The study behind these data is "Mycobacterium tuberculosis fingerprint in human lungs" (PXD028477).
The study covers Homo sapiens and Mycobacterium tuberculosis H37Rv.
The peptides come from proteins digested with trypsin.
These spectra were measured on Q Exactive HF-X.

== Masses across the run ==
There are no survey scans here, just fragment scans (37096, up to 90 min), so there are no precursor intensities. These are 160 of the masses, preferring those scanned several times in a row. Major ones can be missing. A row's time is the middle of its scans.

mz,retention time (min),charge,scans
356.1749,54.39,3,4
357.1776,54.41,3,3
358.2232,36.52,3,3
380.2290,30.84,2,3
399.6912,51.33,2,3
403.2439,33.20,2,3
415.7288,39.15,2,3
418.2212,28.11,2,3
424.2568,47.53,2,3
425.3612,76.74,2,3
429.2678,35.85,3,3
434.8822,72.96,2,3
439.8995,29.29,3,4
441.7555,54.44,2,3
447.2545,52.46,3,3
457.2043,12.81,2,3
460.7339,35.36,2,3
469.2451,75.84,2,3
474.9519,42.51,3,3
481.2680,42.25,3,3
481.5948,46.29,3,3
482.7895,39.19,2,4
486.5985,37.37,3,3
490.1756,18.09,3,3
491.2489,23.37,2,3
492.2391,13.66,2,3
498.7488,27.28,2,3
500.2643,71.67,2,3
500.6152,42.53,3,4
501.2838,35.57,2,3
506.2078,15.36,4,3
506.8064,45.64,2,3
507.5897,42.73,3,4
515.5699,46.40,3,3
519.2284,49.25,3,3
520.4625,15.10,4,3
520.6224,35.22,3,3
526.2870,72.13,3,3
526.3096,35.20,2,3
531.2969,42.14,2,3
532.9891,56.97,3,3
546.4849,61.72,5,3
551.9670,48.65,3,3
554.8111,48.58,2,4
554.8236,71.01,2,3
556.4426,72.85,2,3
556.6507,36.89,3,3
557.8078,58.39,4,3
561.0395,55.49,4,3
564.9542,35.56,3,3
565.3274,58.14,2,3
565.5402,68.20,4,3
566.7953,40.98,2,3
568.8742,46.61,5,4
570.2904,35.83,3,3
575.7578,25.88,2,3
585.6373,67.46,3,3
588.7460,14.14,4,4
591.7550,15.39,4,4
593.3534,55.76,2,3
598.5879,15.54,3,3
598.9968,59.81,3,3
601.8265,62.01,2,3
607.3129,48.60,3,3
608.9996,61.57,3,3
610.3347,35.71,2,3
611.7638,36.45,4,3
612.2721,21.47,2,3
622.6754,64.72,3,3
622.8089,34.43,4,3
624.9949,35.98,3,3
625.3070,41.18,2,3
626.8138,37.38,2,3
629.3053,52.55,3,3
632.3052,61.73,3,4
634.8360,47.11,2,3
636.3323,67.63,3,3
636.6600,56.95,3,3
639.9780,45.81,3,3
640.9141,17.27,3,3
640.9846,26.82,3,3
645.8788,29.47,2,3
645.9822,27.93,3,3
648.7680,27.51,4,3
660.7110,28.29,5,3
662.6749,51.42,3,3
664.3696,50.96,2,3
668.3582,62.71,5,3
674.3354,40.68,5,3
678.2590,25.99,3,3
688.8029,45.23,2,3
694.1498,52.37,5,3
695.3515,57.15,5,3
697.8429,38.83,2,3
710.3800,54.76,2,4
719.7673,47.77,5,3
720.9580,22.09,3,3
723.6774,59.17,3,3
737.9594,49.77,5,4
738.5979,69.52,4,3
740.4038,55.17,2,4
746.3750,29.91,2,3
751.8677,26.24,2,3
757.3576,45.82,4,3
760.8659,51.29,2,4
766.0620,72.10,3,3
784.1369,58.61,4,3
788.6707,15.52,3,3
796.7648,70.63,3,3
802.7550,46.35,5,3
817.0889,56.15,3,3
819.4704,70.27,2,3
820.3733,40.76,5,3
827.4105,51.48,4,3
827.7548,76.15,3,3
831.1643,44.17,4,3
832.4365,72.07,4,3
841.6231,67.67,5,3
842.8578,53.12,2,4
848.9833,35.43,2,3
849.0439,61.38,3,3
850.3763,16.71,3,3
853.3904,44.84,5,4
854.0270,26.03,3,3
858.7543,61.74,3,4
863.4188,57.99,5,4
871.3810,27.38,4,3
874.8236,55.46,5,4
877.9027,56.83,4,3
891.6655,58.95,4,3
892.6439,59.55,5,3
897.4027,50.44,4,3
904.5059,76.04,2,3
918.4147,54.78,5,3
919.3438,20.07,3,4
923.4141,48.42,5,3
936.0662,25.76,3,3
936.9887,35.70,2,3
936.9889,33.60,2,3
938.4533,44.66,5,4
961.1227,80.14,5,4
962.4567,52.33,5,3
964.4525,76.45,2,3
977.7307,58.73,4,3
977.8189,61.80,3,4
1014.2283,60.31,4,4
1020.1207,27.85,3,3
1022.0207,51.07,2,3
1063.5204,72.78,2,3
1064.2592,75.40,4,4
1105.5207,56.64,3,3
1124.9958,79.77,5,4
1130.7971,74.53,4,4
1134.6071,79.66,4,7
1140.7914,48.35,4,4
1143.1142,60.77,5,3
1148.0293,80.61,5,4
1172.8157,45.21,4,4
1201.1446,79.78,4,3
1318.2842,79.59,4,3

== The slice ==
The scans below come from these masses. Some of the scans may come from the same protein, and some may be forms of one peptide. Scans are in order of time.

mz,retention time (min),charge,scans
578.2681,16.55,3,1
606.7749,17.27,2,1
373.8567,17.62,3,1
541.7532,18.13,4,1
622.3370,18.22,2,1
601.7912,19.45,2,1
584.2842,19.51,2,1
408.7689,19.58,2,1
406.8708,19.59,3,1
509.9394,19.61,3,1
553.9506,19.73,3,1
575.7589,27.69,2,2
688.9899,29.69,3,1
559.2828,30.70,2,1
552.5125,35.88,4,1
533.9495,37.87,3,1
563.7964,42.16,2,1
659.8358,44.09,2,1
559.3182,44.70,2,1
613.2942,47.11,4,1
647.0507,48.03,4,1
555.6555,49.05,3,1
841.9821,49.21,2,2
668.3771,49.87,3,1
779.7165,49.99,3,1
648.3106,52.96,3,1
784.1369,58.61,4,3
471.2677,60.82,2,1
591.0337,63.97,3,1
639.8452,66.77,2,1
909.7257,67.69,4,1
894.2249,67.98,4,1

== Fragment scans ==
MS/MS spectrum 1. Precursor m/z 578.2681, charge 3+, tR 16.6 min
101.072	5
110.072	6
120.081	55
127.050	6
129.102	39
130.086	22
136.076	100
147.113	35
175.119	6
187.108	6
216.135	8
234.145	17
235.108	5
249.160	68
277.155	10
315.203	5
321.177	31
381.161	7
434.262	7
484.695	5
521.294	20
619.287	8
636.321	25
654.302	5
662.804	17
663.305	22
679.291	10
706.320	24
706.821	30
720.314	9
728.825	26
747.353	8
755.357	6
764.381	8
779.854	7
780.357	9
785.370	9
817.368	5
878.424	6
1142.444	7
Putative peptide: VM[Oxidation]N[Ammonia-loss]HIC[Carbamidomethyl]SKQDSISSK [more likely than not]
Interpreted peaks: 101.07 is imm. Q, 110.07 is imm. H, 129.10 is y1-H2O, 130.09 is y1-NH3, 147.11 is y1, 216.14 is y2-H2O, 234.15 is y2, 321.18 is y3, 434.26 is y4, 521.29 is y5, 636.32 is y6, 706.82 is b12^2, 747.35 is y7-NH3, 764.38 is y7, 785.37 is y14-CH4SO^2, 817.37 is y14^2

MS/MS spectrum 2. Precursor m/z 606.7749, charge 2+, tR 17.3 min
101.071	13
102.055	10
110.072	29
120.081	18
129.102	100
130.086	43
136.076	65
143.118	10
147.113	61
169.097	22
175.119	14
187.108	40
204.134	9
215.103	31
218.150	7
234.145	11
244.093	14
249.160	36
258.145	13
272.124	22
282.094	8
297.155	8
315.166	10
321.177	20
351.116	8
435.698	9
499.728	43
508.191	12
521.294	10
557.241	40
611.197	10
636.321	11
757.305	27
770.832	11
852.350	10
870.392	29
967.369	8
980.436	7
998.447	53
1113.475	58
Putative peptide: no reliable match

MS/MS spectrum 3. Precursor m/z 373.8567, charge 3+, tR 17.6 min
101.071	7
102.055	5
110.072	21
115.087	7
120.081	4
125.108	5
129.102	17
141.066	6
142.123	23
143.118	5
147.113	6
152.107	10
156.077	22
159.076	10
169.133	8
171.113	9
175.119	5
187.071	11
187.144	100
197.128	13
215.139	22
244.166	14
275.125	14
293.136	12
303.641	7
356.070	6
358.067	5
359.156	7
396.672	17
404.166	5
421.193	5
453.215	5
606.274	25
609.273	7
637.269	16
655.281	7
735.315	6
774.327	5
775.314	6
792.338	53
Putative peptide: LTIGEGQQHH [almost certain]
Interpreted peaks: 101.07 is imm. Q, 102.06 is imm. E, 110.07 is imm. H, 143.12 is internal-IG-CO, 156.08 is y1, 159.08 is internal-GE-CO, 171.11 is internal-IG, 187.07 is internal-GE, 187.14 is a2, 197.13 is b2-H2O, 215.14 is b2, 275.13 is y2-H2O, 293.14 is y2, 303.64 is y5^2, 359.16 is y6-H2O^2, 396.67 is y7^2, 404.17 is y3-NH3, 421.19 is y3, 453.22 is y8^2, 606.27 is y5, 735.32 is y6, 774.33 is y7-H2O, 775.31 is y7-NH3, 792.34 is y7

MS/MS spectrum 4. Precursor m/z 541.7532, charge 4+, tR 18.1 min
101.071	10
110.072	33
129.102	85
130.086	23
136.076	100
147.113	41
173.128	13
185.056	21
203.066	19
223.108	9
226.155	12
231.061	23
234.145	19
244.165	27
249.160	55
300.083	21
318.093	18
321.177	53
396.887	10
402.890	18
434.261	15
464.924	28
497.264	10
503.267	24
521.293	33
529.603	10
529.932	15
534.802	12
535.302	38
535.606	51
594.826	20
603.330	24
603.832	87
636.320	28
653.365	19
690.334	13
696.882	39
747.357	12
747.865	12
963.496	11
Putative peptide: DTSKVM[Oxidation]NHIC[Carbamidomethyl]SKQ[Ammonia-loss]DSISSK [less likely]; alternatively DTSKVM[Oxidation]N[Ammonia-loss]HIC[Carbamidomethyl]SKQDSISSK [less likely]
Interpreted peaks for the leading candidate: 110.07 is imm. H, 129.10 is y1-H2O, 130.09 is y1-NH3, 147.11 is y1, 234.15 is y2, 321.18 is y3, 434.26 is y4, 521.29 is y5, 636.32 is y6, 747.36 is y7

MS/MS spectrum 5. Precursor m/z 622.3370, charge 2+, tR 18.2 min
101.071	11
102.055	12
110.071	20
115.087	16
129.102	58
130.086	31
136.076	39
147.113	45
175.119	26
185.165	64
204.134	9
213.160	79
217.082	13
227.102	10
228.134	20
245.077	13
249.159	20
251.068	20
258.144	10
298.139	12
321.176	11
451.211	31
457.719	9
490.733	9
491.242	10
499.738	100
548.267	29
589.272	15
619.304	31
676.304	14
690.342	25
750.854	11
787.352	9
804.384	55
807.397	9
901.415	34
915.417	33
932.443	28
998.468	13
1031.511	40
Putative peptide: VLVQNAAGSQEK [almost certain]
Interpreted peaks: 101.07 is imm. Q, 102.06 is imm. E, 129.10 is y1-H2O, 130.09 is y1-NH3, 147.11 is y1, 185.17 is a2, 213.16 is b2, 228.13 is internal-VQ, 258.14 is y2-H2O, 457.72 is y9-H2O^2, 491.24 is y4, 548.27 is y5, 619.30 is y6, 690.34 is y7, 787.35 is y8-NH3, 804.38 is y8, 915.42 is y9-NH3, 932.44 is y9, 1031.51 is y10

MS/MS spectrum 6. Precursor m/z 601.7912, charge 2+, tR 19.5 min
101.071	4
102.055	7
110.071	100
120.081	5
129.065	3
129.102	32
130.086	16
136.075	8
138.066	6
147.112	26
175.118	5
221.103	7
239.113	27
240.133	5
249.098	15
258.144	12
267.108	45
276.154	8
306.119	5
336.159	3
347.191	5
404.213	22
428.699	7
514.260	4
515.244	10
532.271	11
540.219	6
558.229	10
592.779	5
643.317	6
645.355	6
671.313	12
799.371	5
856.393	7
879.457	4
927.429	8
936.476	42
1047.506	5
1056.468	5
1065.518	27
Putative peptide: HEGSFIQGAEK [almost certain]
Interpreted peaks: 101.07 is imm. Q, 102.06 is imm. E, 110.07 is imm. H, 120.08 is imm. F, 129.07 is internal-GA, 129.10 is y1-H2O, 130.09 is y1-NH3, 147.11 is y1, 239.11 is a2, 249.10 is b2-H2O, 258.14 is y2-H2O, 267.11 is b2, 276.15 is y2, 306.12 is b3-H2O, 336.16 is b6^2, 347.19 is y3, 404.21 is y4, 428.70 is b8^2, 514.26 is y5-H2O, 515.24 is y5-NH3, 532.27 is y5, 540.22 is b5-H2O, 558.23 is b5, 643.32 is a6, 645.36 is y6, 671.31 is b6, 799.37 is b7, 856.39 is b8, 879.46 is y8, 927.43 is b9, 936.48 is y9, 1047.51 is y10-H2O, 1056.47 is b10, 1065.52 is y10

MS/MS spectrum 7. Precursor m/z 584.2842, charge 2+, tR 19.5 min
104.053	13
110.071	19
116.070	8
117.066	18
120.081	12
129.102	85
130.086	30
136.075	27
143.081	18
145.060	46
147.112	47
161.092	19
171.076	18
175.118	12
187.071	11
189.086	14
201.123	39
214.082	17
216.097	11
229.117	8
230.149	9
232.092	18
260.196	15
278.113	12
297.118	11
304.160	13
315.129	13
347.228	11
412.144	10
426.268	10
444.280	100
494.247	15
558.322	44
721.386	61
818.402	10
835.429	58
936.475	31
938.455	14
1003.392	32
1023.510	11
Putative peptide: SGSTNYNPSLK [almost certain]
Interpreted peaks: 117.07 is a2, 129.10 is y1-H2O, 130.09 is y1-NH3, 136.08 is imm. Y, 145.06 is b2, 147.11 is y1, 161.09 is internal-ST-CO, 171.08 is internal-ST-H2O, 189.09 is internal-ST, 201.12 is internal-SL, 214.08 is b3-H2O, 216.10 is internal-TN, 232.09 is b3, 260.20 is y2, 278.11 is internal-NY, 315.13 is b4-H2O, 347.23 is y3, 426.27 is y4-H2O, 444.28 is y4, 558.32 is y5, 721.39 is y6, 818.40 is y7-NH3, 835.43 is y7, 936.48 is y8, 1023.51 is y9

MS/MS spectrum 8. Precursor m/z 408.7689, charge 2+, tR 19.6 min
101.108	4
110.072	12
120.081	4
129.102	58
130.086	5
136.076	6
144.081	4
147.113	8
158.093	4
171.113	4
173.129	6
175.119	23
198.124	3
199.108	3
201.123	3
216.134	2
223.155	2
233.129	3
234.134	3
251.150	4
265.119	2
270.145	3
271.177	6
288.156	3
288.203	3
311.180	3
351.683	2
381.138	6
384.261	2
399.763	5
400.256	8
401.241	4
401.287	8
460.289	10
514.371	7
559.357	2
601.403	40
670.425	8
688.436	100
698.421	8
Putative peptide: KSSIIIR [highly likely]
Interpreted peaks: 101.11 is a1, 158.09 is y1-NH3, 173.13 is internal-SI-CO, 175.12 is y1, 198.12 is b2-H2O, 199.11 is b2-NH3, 201.12 is internal-SI, 216.13 is b2, 270.15 is internal-SSI-H2O, 271.18 is y2-NH3, 288.16 is internal-SSI, 288.20 is y2, 384.26 is y3-NH3, 399.76 is precursor-H2O^2, 400.26 is precursor-NH3^2, 401.24 is internal-SSII, 401.29 is y3, 514.37 is y4, 601.40 is y5, 670.43 is y6-H2O, 688.44 is y6

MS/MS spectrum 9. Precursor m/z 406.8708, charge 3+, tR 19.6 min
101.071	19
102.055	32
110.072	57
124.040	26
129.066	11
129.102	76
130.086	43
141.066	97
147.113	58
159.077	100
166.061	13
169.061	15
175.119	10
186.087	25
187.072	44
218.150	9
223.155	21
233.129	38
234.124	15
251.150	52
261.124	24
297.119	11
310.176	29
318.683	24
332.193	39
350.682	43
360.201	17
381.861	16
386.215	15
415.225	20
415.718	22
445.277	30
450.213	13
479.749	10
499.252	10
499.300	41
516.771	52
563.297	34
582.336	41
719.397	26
Putative peptide: GEGQQHHLGGAK [almost certain]
Interpreted peaks: 101.07 is imm. Q, 102.06 is imm. E, 110.07 is imm. H, 129.07 is internal-GA, 129.10 is y1-H2O, 130.09 is y1-NH3, 147.11 is y1, 159.08 is a2, 169.06 is b2-H2O, 186.09 is internal-GQ, 187.07 is b2, 218.15 is y2, 223.16 is internal-HL-CO, 251.15 is internal-HL, 332.19 is y4, 360.20 is y7^2, 415.72 is y8-NH3^2, 445.28 is y5, 479.75 is y9-NH3^2, 516.77 is y10^2, 582.34 is y6, 719.40 is y7

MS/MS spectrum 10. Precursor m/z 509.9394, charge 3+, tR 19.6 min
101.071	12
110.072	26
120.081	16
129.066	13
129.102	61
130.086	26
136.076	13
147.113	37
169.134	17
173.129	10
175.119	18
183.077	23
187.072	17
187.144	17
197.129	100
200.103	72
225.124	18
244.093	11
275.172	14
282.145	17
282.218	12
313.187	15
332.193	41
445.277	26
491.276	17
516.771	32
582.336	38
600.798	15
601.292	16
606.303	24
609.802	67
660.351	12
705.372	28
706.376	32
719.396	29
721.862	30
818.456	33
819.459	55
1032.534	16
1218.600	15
Relative to scan 9, the neutral mass is about 309.21 Da heavier. Recurring here: that scan's y1, y4, y5, y6, y7 and y10^2.
Putative peptide: LT[Dehydrated]IGEGQQHHLGGAK [highly likely]
Interpreted peaks: 101.07 is imm. Q, 110.07 is imm. H, 129.07 is internal-GA, 129.10 is y1-H2O, 130.09 is y1-NH3, 147.11 is y1, 169.13 is a2, 187.07 is internal-GE, 197.13 is b2, 244.09 is internal-GEG, 275.17 is y3, 282.22 is a3, 332.19 is y4, 445.28 is y5, 516.77 is y10^2, 582.34 is y6, 600.80 is y12-H2O^2, 601.29 is y12-NH3^2, 609.80 is y12^2, 719.40 is y7, 1032.53 is y10, 1218.60 is y12

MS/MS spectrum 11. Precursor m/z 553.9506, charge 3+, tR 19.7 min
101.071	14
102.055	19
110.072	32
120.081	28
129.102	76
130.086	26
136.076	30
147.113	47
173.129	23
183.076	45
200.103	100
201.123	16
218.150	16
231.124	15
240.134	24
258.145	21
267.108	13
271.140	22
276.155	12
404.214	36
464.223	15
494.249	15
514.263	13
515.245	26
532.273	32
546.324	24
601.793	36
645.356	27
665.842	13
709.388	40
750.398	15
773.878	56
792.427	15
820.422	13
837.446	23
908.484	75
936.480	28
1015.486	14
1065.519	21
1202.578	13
Relative to scan 6, the neutral mass is about 457.26 Da heavier. The peaks in common include scan 6's y1, y2, y4, y5, y6, y9 and y10. Shifted by that mass: scan 6's b5 to 1015.49 (b9 here).
Putative peptide: LSEKHEGSFIQGAEK [almost certain]
Interpreted peaks: 101.07 is imm. Q, 102.06 is imm. E, 110.07 is imm. H, 120.08 is imm. F, 129.10 is y1-H2O, 130.09 is y1-NH3, 147.11 is y1, 173.13 is a2, 201.12 is b2, 258.15 is y2-H2O, 267.11 is internal-HE, 276.16 is y2, 404.21 is y4, 514.26 is y5-H2O, 515.25 is y5-NH3, 532.27 is y5, 601.79 is y11^2, 645.36 is y6, 665.84 is y12^2, 773.88 is y14^2, 792.43 is y7, 936.48 is y9, 1015.49 is b9, 1065.52 is y10, 1202.58 is y11

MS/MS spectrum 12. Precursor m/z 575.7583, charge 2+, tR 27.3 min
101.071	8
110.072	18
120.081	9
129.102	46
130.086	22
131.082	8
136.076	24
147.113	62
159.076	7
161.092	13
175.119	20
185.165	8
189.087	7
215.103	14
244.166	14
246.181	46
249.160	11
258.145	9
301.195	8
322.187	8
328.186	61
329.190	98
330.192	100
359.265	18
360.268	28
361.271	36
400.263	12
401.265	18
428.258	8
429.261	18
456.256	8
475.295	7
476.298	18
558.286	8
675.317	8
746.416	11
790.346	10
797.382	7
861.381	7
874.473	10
Putative peptide: TSTADYAM[Oxidation]FK [almost certain]
Interpreted peaks: 120.08 is imm. F, 129.10 is y1-H2O, 130.09 is y1-NH3, 136.08 is imm. Y, 147.11 is y1, 161.09 is a2, 189.09 is b2, 675.32 is y5, 790.35 is y6, 797.38 is y7-CH4SO, 861.38 is y7

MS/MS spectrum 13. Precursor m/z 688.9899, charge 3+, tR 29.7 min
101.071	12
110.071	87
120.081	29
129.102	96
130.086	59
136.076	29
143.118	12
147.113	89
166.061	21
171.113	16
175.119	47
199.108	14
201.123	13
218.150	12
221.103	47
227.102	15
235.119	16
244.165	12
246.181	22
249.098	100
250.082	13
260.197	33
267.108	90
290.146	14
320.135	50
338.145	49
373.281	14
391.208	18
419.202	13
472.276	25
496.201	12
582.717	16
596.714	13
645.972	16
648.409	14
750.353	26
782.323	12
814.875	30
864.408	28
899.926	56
Putative peptide: EHAVEGDC[Trioxidation]DFQLLKLDGK [less likely]
Interpreted peaks: 101.07 is imm. Q, 110.07 is imm. H, 120.08 is imm. F, 129.10 is y1-H2O, 130.09 is y1-NH3, 143.12 is internal-AV-CO, 147.11 is y1, 171.11 is internal-AV, 249.10 is b2-H2O, 267.11 is b2, 320.14 is b3-H2O, 338.15 is b3, 419.20 is b4-H2O, 645.97 is y17^3, 750.35 is y13^2, 814.88 is y14^2, 864.41 is y15^2, 899.93 is y16^2

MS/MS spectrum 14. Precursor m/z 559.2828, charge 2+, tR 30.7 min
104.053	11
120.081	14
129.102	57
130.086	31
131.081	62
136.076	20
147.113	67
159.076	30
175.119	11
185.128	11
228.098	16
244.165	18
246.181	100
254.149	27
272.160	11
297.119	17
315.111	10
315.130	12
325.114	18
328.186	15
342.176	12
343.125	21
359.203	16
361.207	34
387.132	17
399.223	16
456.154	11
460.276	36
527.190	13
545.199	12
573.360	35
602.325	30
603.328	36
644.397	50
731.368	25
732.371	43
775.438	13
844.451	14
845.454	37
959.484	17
Putative peptide: SASN[Ammonia-loss]MAIVDVK [more likely than not]
Interpreted peaks: 104.05 is imm. M, 129.10 is y1-H2O, 130.09 is y1-NH3, 131.08 is a2, 147.11 is y1, 159.08 is b2, 185.13 is internal-AI, 228.10 is b3-H2O, 246.18 is y2, 315.13 is a4, 325.11 is b4-H2O, 328.19 is internal-IVD, 343.13 is b4, 361.21 is y3, 387.13 is internal-ASN[Ammonia-loss]M, 399.22 is internal-AIVD, 456.15 is b5-H2O, 460.28 is y4, 527.19 is b6-H2O, 545.20 is b6, 573.36 is y5, 644.40 is y6, 775.44 is y7, 959.48 is y9

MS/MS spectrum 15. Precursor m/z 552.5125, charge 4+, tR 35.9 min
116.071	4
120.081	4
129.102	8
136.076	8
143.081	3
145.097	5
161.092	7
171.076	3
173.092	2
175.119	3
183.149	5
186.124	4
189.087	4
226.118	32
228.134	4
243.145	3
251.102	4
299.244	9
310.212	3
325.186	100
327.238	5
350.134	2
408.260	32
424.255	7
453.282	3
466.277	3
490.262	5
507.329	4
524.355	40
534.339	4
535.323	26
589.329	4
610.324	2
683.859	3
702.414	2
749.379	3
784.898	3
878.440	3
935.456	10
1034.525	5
Putative peptide: TSTADYAMFK[Carbamidomethyl]VGPEADKYR [about even]
Interpreted peaks: 120.08 is imm. F, 136.08 is imm. Y, 161.09 is a2, 171.08 is b2-H2O, 175.12 is y1, 189.09 is b2, 466.28 is y3, 610.32 is y10^2, 683.86 is y11^2, 749.38 is y12^2, 784.90 is y13^2, 878.44 is y7, 935.46 is y8, 1034.53 is y9

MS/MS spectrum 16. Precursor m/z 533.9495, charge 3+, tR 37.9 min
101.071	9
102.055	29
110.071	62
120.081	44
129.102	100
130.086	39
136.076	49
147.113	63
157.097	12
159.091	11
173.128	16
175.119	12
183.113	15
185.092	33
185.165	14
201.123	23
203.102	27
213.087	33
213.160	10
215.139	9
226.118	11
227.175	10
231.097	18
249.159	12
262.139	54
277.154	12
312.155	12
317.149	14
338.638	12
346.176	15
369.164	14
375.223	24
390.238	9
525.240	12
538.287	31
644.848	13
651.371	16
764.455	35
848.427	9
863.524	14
Putative peptide: TE[Dehydrated]VSSNHVLIYLDK [about even]; alternatively T[Dehydrated]EVSSNHVLIYLDK [less likely]
Interpreted peaks for the leading candidate: 110.07 is imm. H, 129.10 is y1-H2O, 130.09 is y1-NH3, 136.08 is imm. Y, 147.11 is y1, 185.09 is a2, 185.17 is internal-VL-CO, 213.09 is b2, 213.16 is internal-VL, 227.18 is internal-LI, 249.16 is internal-IY-CO, 262.14 is y2, 277.15 is internal-IY, 312.16 is b3, 369.16 is b7^2, 375.22 is y3, 390.24 is internal-LIY, 538.29 is y4, 644.85 is y11^2, 651.37 is y5, 764.46 is y6, 863.52 is y7

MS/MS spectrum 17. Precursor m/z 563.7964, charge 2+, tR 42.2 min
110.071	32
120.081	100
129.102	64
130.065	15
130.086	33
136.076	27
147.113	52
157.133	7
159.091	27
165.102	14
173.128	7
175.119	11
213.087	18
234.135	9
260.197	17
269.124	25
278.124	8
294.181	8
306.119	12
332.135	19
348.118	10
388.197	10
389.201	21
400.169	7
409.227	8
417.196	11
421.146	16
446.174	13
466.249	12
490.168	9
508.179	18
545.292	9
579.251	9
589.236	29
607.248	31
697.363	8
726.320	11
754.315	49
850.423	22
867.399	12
Putative peptide: KSM[Oxidation]DEFLLK [almost certain]
Interpreted peaks: 120.08 is imm. F, 129.10 is y1-H2O, 130.09 is y1-NH3, 147.11 is y1, 260.20 is y2, 579.25 is a5, 589.24 is b5-H2O, 607.25 is b5, 726.32 is a6, 754.32 is b6, 867.40 is b7

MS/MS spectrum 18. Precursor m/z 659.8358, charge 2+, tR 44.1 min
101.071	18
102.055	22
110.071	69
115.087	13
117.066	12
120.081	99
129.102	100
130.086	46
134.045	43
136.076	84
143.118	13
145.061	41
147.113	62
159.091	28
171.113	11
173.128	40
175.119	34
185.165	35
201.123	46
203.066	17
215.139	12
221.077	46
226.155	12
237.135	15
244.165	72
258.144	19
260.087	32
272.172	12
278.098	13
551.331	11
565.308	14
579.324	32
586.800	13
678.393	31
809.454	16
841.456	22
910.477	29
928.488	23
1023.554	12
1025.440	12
Putative peptide: LSGALHVYSLGSD [almost certain]
Interpreted peaks: 110.07 is imm. H, 117.07 is internal-SG-CO, 134.05 is y1, 136.08 is imm. Y, 143.12 is internal-LG-CO, 145.06 is internal-SG, 171.11 is internal-LG, 173.13 is a2, 201.12 is b2, 203.07 is y2-H2O, 221.08 is y2, 237.14 is internal-HV, 258.14 is b3, 260.09 is y3-H2O, 278.10 is y3, 551.33 is a6, 579.32 is b6, 678.39 is b7, 841.46 is b8, 910.48 is b9-H2O, 928.49 is b9, 1023.55 is b10-H2O

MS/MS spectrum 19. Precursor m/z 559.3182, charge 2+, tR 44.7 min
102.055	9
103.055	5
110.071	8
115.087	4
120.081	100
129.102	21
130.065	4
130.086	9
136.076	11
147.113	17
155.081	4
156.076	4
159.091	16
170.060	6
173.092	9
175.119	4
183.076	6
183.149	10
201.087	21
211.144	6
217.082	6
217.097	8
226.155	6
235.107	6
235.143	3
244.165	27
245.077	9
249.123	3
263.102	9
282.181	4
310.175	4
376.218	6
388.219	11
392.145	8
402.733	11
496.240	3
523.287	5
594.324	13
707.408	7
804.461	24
Putative peptide: EALPLAFTQK [almost certain]
Interpreted peaks: 102.06 is a1, 120.08 is imm. F, 129.10 is y1-H2O, 130.09 is y1-NH3, 147.11 is y1, 173.09 is a2, 183.08 is b2-H2O, 183.15 is internal-LP-CO, 201.09 is b2, 211.14 is internal-LP, 249.12 is internal-FT, 282.18 is internal-ALP, 376.22 is y3, 402.73 is y7^2, 523.29 is y4, 594.32 is y5, 707.41 is y6, 804.46 is y7

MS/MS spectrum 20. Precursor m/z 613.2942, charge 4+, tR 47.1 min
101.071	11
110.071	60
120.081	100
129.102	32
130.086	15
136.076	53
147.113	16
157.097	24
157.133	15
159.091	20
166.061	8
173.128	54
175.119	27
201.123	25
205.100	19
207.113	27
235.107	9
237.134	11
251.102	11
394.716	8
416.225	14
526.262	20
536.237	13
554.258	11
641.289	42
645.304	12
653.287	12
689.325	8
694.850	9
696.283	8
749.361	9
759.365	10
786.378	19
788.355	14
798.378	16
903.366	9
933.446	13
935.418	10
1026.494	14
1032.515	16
Putative peptide: AYISMHSYSQHIVFPYSYTR [highly likely]
Interpreted peaks: 101.07 is imm. Q, 110.07 is imm. H, 120.08 is imm. F, 136.08 is imm. Y, 173.13 is internal-IS-CO, 175.12 is y1, 201.12 is internal-IS, 207.11 is a2, 235.11 is b2, 251.10 is internal-SY, 526.26 is y4, 653.29 is b11^2, 689.33 is y5, 759.37 is b13^2, 786.38 is y6, 933.45 is y7, 1032.52 is y8

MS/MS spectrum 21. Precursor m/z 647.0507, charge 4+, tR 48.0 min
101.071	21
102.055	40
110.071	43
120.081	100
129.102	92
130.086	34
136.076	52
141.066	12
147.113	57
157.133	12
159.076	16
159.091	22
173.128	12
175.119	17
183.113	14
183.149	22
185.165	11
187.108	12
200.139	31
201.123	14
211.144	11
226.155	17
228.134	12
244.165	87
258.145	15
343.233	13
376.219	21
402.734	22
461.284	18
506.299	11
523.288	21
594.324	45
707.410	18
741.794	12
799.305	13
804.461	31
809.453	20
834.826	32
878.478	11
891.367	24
Putative peptide: KGDTFSC[Glutathione]MVGHEALPLAFTQK [less likely]
Interpreted peaks: 101.07 is imm. Q, 102.06 is imm. E, 110.07 is imm. H, 120.08 is imm. F, 129.10 is y1-H2O, 130.09 is y1-NH3, 147.11 is y1, 183.15 is internal-LP-CO, 211.14 is internal-LP, 258.15 is y2-NH3, 376.22 is y3, 402.73 is y7^2, 523.29 is y4, 594.32 is y5, 707.41 is y6, 799.31 is b12^2, 804.46 is y7, 834.83 is b13^2, 891.37 is b14^2

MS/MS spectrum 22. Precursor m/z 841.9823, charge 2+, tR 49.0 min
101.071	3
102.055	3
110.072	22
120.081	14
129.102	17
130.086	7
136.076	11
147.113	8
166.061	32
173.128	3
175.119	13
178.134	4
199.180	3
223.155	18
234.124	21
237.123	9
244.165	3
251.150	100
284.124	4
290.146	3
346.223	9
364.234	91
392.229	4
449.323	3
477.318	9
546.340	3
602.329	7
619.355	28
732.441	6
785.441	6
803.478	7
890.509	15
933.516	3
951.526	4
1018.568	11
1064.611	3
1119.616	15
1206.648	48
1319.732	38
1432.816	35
Putative peptide: IHLISTQSAIPYALR [almost certain]
Interpreted peaks: 101.07 is imm. Q, 110.07 is imm. H, 136.08 is imm. Y, 175.12 is y1, 223.16 is a2, 251.15 is b2, 346.22 is b3-H2O, 364.23 is b3, 449.32 is a4, 477.32 is b4, 546.34 is b5-H2O, 602.33 is y5-NH3, 619.36 is y5, 732.44 is y6, 785.44 is y14^2, 803.48 is y7, 890.51 is y8, 933.52 is b9-H2O, 951.53 is b9, 1018.57 is y9, 1064.61 is b10, 1119.62 is y10, 1206.65 is y11, 1319.73 is y12, 1432.82 is y13

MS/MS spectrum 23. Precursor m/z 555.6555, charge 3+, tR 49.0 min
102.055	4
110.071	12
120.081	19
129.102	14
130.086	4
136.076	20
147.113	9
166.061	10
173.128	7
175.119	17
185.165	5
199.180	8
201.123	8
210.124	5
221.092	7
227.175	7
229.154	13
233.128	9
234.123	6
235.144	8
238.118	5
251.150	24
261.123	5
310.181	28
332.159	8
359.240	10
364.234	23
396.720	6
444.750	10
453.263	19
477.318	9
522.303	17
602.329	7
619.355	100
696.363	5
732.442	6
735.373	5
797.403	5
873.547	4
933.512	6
Putative peptide: IHLIST[Dehydrated]QSAIPYALR [less likely]; alternatively IHLIS[Dehydrated]TQSAIPYALR [less likely]; alternatively IHLISTQS[Dehydrated]AIPYALR [less likely]
Interpreted peaks for the leading candidate: 110.07 is imm. H, 136.08 is imm. Y, 173.13 is internal-IS-CO, 175.12 is y1, 199.18 is internal-LI-CO, 201.12 is internal-IS, 227.18 is internal-LI, 233.13 is internal-PY-CO, 251.15 is b2, 261.12 is internal-PY, 310.18 is y5^2, 332.16 is internal-PYA, 359.24 is y3, 364.23 is b3, 477.32 is b4, 522.30 is y4, 602.33 is y5-NH3, 619.36 is y5, 732.44 is y6, 933.51 is b9

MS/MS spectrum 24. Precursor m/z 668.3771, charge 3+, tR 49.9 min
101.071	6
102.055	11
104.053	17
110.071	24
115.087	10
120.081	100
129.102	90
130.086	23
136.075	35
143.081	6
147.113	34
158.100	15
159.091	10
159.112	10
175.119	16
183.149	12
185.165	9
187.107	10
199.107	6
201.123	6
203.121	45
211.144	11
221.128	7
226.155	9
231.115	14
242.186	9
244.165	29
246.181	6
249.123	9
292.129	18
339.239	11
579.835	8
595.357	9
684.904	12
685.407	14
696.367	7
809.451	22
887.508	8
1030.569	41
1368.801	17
Putative peptide: MVSGFIPLKPTVK[Carbamidomethyl]MLER [less likely]
Interpreted peaks: 102.06 is imm. E, 104.05 is imm. M, 120.08 is imm. F, 175.12 is y1, 203.12 is a2, 231.12 is b2, 292.13 is internal-SGF, 339.24 is internal-PLK, 579.84 is y9^2, 684.90 is y11^2, 685.41 is y11^2 isotope, 1030.57 is y8, 1368.80 is y11

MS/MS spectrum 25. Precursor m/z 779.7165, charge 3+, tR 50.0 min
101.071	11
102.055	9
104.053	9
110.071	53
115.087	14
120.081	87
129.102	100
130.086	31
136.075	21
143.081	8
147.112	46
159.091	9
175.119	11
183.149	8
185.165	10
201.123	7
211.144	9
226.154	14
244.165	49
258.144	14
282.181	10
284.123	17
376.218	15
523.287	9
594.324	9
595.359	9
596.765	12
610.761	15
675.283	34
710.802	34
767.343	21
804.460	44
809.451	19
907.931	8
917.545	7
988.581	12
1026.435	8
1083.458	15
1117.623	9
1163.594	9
Against scan 19, this peptide measures about 1219.51 Da heavier. Shared peaks include that scan's y1, y3, y4, y5 and y7.
Putative peptide: KGDTFSC[Carbamidomethyl]MVGHEALPLAFTQK [almost certain]
Interpreted peaks: 101.07 is imm. Q, 102.06 is imm. E, 104.05 is imm. M, 110.07 is imm. H, 120.08 is imm. F, 129.10 is y1-H2O, 130.09 is y1-NH3, 147.11 is y1, 183.15 is internal-LP-CO, 211.14 is internal-LP, 258.14 is y2-NH3, 282.18 is internal-ALP, 284.12 is b3-NH3, 376.22 is y3, 523.29 is y4, 594.32 is y5, 610.76 is b11^2, 675.28 is b12^2, 710.80 is b13^2, 767.34 is b14^2, 804.46 is y7, 907.93 is b17^2, 917.55 is y8, 988.58 is y9, 1026.44 is b9, 1083.46 is b10, 1117.62 is y10

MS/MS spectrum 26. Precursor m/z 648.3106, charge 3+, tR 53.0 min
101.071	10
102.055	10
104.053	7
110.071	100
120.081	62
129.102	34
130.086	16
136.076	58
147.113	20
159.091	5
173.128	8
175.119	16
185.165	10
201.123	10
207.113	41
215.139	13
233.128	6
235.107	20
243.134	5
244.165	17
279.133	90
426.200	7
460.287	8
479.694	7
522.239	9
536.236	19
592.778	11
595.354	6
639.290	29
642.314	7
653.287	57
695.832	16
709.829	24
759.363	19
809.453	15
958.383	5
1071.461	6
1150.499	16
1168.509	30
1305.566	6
Compared with scan 20, this peptide measures about 507.24 Da lighter. The peaks in common include that scan's b2, b11^2 and b13^2. Moved by the same mass: scan 20's y6 to 279.13 (y2 here), y7 to 426.20 (y3 here).
Putative peptide: AYISMHSYSQHIVFPY [highly likely]
Interpreted peaks: 101.07 is imm. Q, 104.05 is imm. M, 110.07 is imm. H, 120.08 is imm. F, 136.08 is imm. Y, 173.13 is internal-IS-CO, 201.12 is internal-IS, 207.11 is a2, 235.11 is b2, 279.13 is y2, 426.20 is y3, 653.29 is b11^2, 709.83 is b12^2, 759.36 is b13^2, 1150.50 is b10-H2O, 1168.51 is b10, 1305.57 is b11

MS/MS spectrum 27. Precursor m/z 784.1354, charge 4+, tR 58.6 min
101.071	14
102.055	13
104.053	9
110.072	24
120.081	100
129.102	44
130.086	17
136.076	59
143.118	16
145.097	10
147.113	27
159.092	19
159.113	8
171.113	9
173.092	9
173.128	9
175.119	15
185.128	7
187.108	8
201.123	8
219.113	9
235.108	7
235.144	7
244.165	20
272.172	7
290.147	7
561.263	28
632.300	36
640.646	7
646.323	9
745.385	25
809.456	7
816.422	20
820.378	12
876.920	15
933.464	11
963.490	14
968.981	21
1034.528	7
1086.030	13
Putative peptide: TAQEGDHGSHVYTK[Carbamidomethyl]ALLAYAFALAGNQDK [less likely]; alternatively TAQEGDH[Carbamidomethyl]GSHVYTKALLAYAFALAGNQDK [less likely]; alternatively TAQEGDHGSH[Carbamidomethyl]VYTKALLAYAFALAGNQDK [less likely]
Interpreted peaks for the leading candidate: 101.07 is imm. Q, 102.06 is imm. E, 110.07 is imm. H, 120.08 is imm. F, 129.10 is y1-H2O, 130.09 is y1-NH3, 136.08 is imm. Y, 145.10 is a2, 147.11 is y1, 173.09 is b2, 185.13 is internal-AL, 219.11 is internal-AF, 235.11 is internal-AY, 561.26 is y5, 632.30 is y6, 646.32 is b18^3, 745.39 is y7, 816.42 is y8, 820.38 is b15^2, 876.92 is b16^2, 933.46 is b17^2, 963.49 is y9, 968.98 is b18^2, 1034.53 is y10, 1086.03 is b20^2

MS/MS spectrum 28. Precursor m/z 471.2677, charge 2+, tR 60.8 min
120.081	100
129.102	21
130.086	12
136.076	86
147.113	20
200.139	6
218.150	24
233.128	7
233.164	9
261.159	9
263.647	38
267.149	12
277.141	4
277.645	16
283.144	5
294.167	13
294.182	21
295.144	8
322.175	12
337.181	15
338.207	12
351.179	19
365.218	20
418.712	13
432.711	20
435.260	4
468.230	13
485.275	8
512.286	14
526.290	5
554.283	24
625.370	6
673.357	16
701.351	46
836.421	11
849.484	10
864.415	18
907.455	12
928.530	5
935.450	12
Putative peptide: none found

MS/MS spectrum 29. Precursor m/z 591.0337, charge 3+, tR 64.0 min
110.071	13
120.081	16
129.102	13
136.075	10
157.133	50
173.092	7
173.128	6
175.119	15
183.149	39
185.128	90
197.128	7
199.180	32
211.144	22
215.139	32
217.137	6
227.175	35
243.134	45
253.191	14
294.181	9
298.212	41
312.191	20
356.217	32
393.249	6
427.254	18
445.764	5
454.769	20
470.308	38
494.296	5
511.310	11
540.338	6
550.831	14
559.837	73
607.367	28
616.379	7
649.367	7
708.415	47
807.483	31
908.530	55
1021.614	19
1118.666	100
Putative peptide: IALLEIPLTVTHPVVR [almost certain]
Interpreted peaks: 110.07 is imm. H, 157.13 is a2, 175.12 is y1, 183.15 is internal-IP-CO, 185.13 is b2, 197.13 is internal-PV, 199.18 is internal-LL-CO, 211.14 is internal-IP, 215.14 is internal-LT, 227.18 is internal-LL, 243.13 is internal-LE, 294.18 is internal-PLT-H2O, 298.21 is b3, 312.19 is internal-PLT, 356.22 is internal-LLE, 427.25 is internal-ALLE, 445.76 is y8-H2O^2, 454.77 is y8^2, 470.31 is y4, 511.31 is y9^2, 540.34 is b5, 550.83 is y10-H2O^2, 559.84 is y10^2, 607.37 is y5, 616.38 is y11^2, 649.37 is internal-PLTVTH, 708.42 is y6, 807.48 is y7, 908.53 is y8, 1021.61 is y9, 1118.67 is y10

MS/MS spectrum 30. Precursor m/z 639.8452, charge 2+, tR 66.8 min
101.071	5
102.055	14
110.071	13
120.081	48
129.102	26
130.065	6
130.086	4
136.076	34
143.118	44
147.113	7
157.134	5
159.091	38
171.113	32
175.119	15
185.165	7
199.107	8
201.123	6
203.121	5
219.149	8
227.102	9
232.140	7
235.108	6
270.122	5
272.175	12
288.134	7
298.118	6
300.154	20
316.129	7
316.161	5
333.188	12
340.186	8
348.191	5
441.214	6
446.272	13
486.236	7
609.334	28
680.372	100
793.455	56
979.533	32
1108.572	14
Putative peptide: no reliable match

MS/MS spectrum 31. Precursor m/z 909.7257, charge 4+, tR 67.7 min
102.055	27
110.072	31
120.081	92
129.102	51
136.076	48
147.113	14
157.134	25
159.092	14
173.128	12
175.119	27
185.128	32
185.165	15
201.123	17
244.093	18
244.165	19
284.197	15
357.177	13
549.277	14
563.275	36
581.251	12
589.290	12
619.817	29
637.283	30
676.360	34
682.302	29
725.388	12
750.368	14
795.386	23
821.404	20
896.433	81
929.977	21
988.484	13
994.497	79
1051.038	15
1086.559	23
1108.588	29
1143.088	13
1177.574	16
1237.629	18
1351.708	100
Putative peptide: SGNTFRPEVHLLPPPSEELALNELVTLTC[Cysteinyl]LAR [highly likely]
Interpreted peaks: 102.06 is imm. E, 110.07 is imm. H, 120.08 is imm. F, 157.13 is internal-LA-CO, 173.13 is internal-VT-CO, 175.12 is y1, 185.13 is internal-LA, 201.12 is internal-VT, 244.09 is internal-NE, 357.18 is internal-LNE, 563.28 is b10^2, 581.25 is y4, 619.82 is b11^2, 637.28 is internal-PPPSEE, 676.36 is b12^2, 682.30 is y5, 795.39 is y6, 896.43 is y7, 929.98 is b17^2, 988.48 is b9, 994.50 is b18^2, 1051.04 is b19^2, 1086.56 is b20^2, 1108.59 is y9, 1237.63 is y10, 1351.71 is b12

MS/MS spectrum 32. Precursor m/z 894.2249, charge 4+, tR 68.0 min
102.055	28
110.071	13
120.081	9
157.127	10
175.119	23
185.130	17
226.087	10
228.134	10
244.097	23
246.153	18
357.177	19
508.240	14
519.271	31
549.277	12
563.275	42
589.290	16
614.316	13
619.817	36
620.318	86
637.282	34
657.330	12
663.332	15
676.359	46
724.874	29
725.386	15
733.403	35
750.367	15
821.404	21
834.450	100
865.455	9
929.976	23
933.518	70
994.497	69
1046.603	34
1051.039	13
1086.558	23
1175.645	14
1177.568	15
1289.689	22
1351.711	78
Compared with scan 31, the neutral mass is about 62.00 Da lighter. The peaks in common include that scan's b11^2, b12, b12^2, b17^2, b18^2, b19^2, b20^2 and y1. Shifted by that mass: that scan's y9 to 1046.60, y10 to 1175.65.
Putative peptide: SGNTFRPEVHLLPPPSEELALNELVTLTC[Carbamidomethyl]LAR [almost certain]
Interpreted peaks: 102.06 is imm. E, 110.07 is imm. H, 120.08 is imm. F, 175.12 is y1, 185.13 is internal-LA, 228.13 is internal-LN, 246.15 is y2, 357.18 is internal-LNE, 508.24 is internal-PPPSE, 519.27 is y4, 563.28 is b10^2, 619.82 is b11^2, 620.32 is y5, 637.28 is internal-PPPSEE, 676.36 is b12^2, 733.40 is y6, 834.45 is y7, 865.46 is b16^2, 929.98 is b17^2, 933.52 is y8, 994.50 is b18^2, 1046.60 is y9, 1051.04 is b19^2, 1086.56 is b20^2, 1175.65 is y10, 1289.69 is y11, 1351.71 is b12

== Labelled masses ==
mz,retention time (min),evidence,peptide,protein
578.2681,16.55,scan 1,VM[Oxidation]N[Ammonia-loss]HIC[Carbamidomethyl]SKQDSISSK (uncertain),"AFM, if the peptide is right"
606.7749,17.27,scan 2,unknown,-
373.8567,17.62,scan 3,LTIGEGQQHH,FGG
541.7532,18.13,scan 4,DTSKVM[Oxidation]NHIC[Carbamidomethyl]SKQ[Ammonia-loss]DSISSK (only a guess),"AFM, if the peptide is right"
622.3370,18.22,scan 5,VLVQNAAGSQEK,TLN1
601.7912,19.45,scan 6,HEGSFIQGAEK,C6
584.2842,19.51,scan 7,SGSTNYNPSLK,IGHV4-34 (or a close relative)
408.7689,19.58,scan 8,KSSIIIR,-
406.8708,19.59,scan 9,GEGQQHHLGGAK,FGG
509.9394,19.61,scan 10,LT[Dehydrated]IGEGQQHHLGGAK,FGG
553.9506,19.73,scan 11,LSEKHEGSFIQGAEK,C6
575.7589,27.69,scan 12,TSTADYAM[Oxidation]FK,FGG
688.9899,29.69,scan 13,EHAVEGDC[Trioxidation]DFQLLKLDGK (only a guess),"AHSG, if the peptide is right"
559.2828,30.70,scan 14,SASN[Ammonia-loss]MAIVDVK (uncertain),"A2M, if the peptide is right"
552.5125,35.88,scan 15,TSTADYAMFK[Carbamidomethyl]VGPEADKYR (only a guess),"FGG, if the peptide is right"
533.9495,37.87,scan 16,TE[Dehydrated]VSSNHVLIYLDK (only a guess),"A2M, if the peptide is right"
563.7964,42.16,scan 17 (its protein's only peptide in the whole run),KSM[Oxidation]DEFLLK,MYO9A (rests on one peptide)
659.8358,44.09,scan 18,LSGALHVYSLGSD,GPLD1
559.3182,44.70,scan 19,EALPLAFTQK,IGHA1 (or a close relative)
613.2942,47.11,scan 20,AYISMHSYSQHIVFPYSYTR,CPB2
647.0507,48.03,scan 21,KGDTFSC[Glutathione]MVGHEALPLAFTQK (only a guess),"IGHA1, if the peptide is right"
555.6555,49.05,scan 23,IHLIST[Dehydrated]QSAIPYALR (site uncertain),FGG
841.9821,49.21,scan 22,IHLISTQSAIPYALR,FGG
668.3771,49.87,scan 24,MVSGFIPLKPTVK[Carbamidomethyl]MLER (only a guess),"A2M (or a close relative), if the peptide is right"
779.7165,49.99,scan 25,KGDTFSC[Carbamidomethyl]MVGHEALPLAFTQK,IGHA1
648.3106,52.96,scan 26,AYISMHSYSQHIVFPY,CPB2
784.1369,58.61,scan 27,TAQEGDHGSHVYTK[Carbamidomethyl]ALLAYAFALAGNQDK (only a guess),"A2M, if the peptide is right"
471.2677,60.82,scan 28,unknown,-
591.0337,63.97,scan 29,IALLEIPLTVTHPVVR,A2M
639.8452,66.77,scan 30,unknown,-
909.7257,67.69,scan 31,SGNTFRPEVHLLPPPSEELALNELVTLTC[Cysteinyl]LAR,IGHA1 (or a close relative)
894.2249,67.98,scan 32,SGNTFRPEVHLLPPPSEELALNELVTLTC[Carbamidomethyl]LAR,IGHA1 (or a close relative)

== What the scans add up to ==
- Scans 3, 9, 10, 12, 22 and 23: 5 peptides of Fibrinogen gamma chain (FGG, P02679). These scans cover residues 259-273, 283-292 and 418-432 of its 453 residues. Scan 15 may belong here too.
- Scans 6 and 11: 2 peptides of Complement component C6 (C6, P13671). These scans cover residues 425-439 of its 934 residues.
- Scans 19, 25, 31 and 32: 3 peptides of Immunoglobulin heavy constant alpha 1 (IGHA1, P01876). These scans cover residues 222-253 and 307-327 of its 398 residues. 2 of the peptides could also come from a close relative. Scan 21 may belong here too.
- Scans 20 and 26: 2 peptides of Carboxypeptidase B2 (CPB2, Q96IY4). These scans cover residues 305-324 of its 423 residues.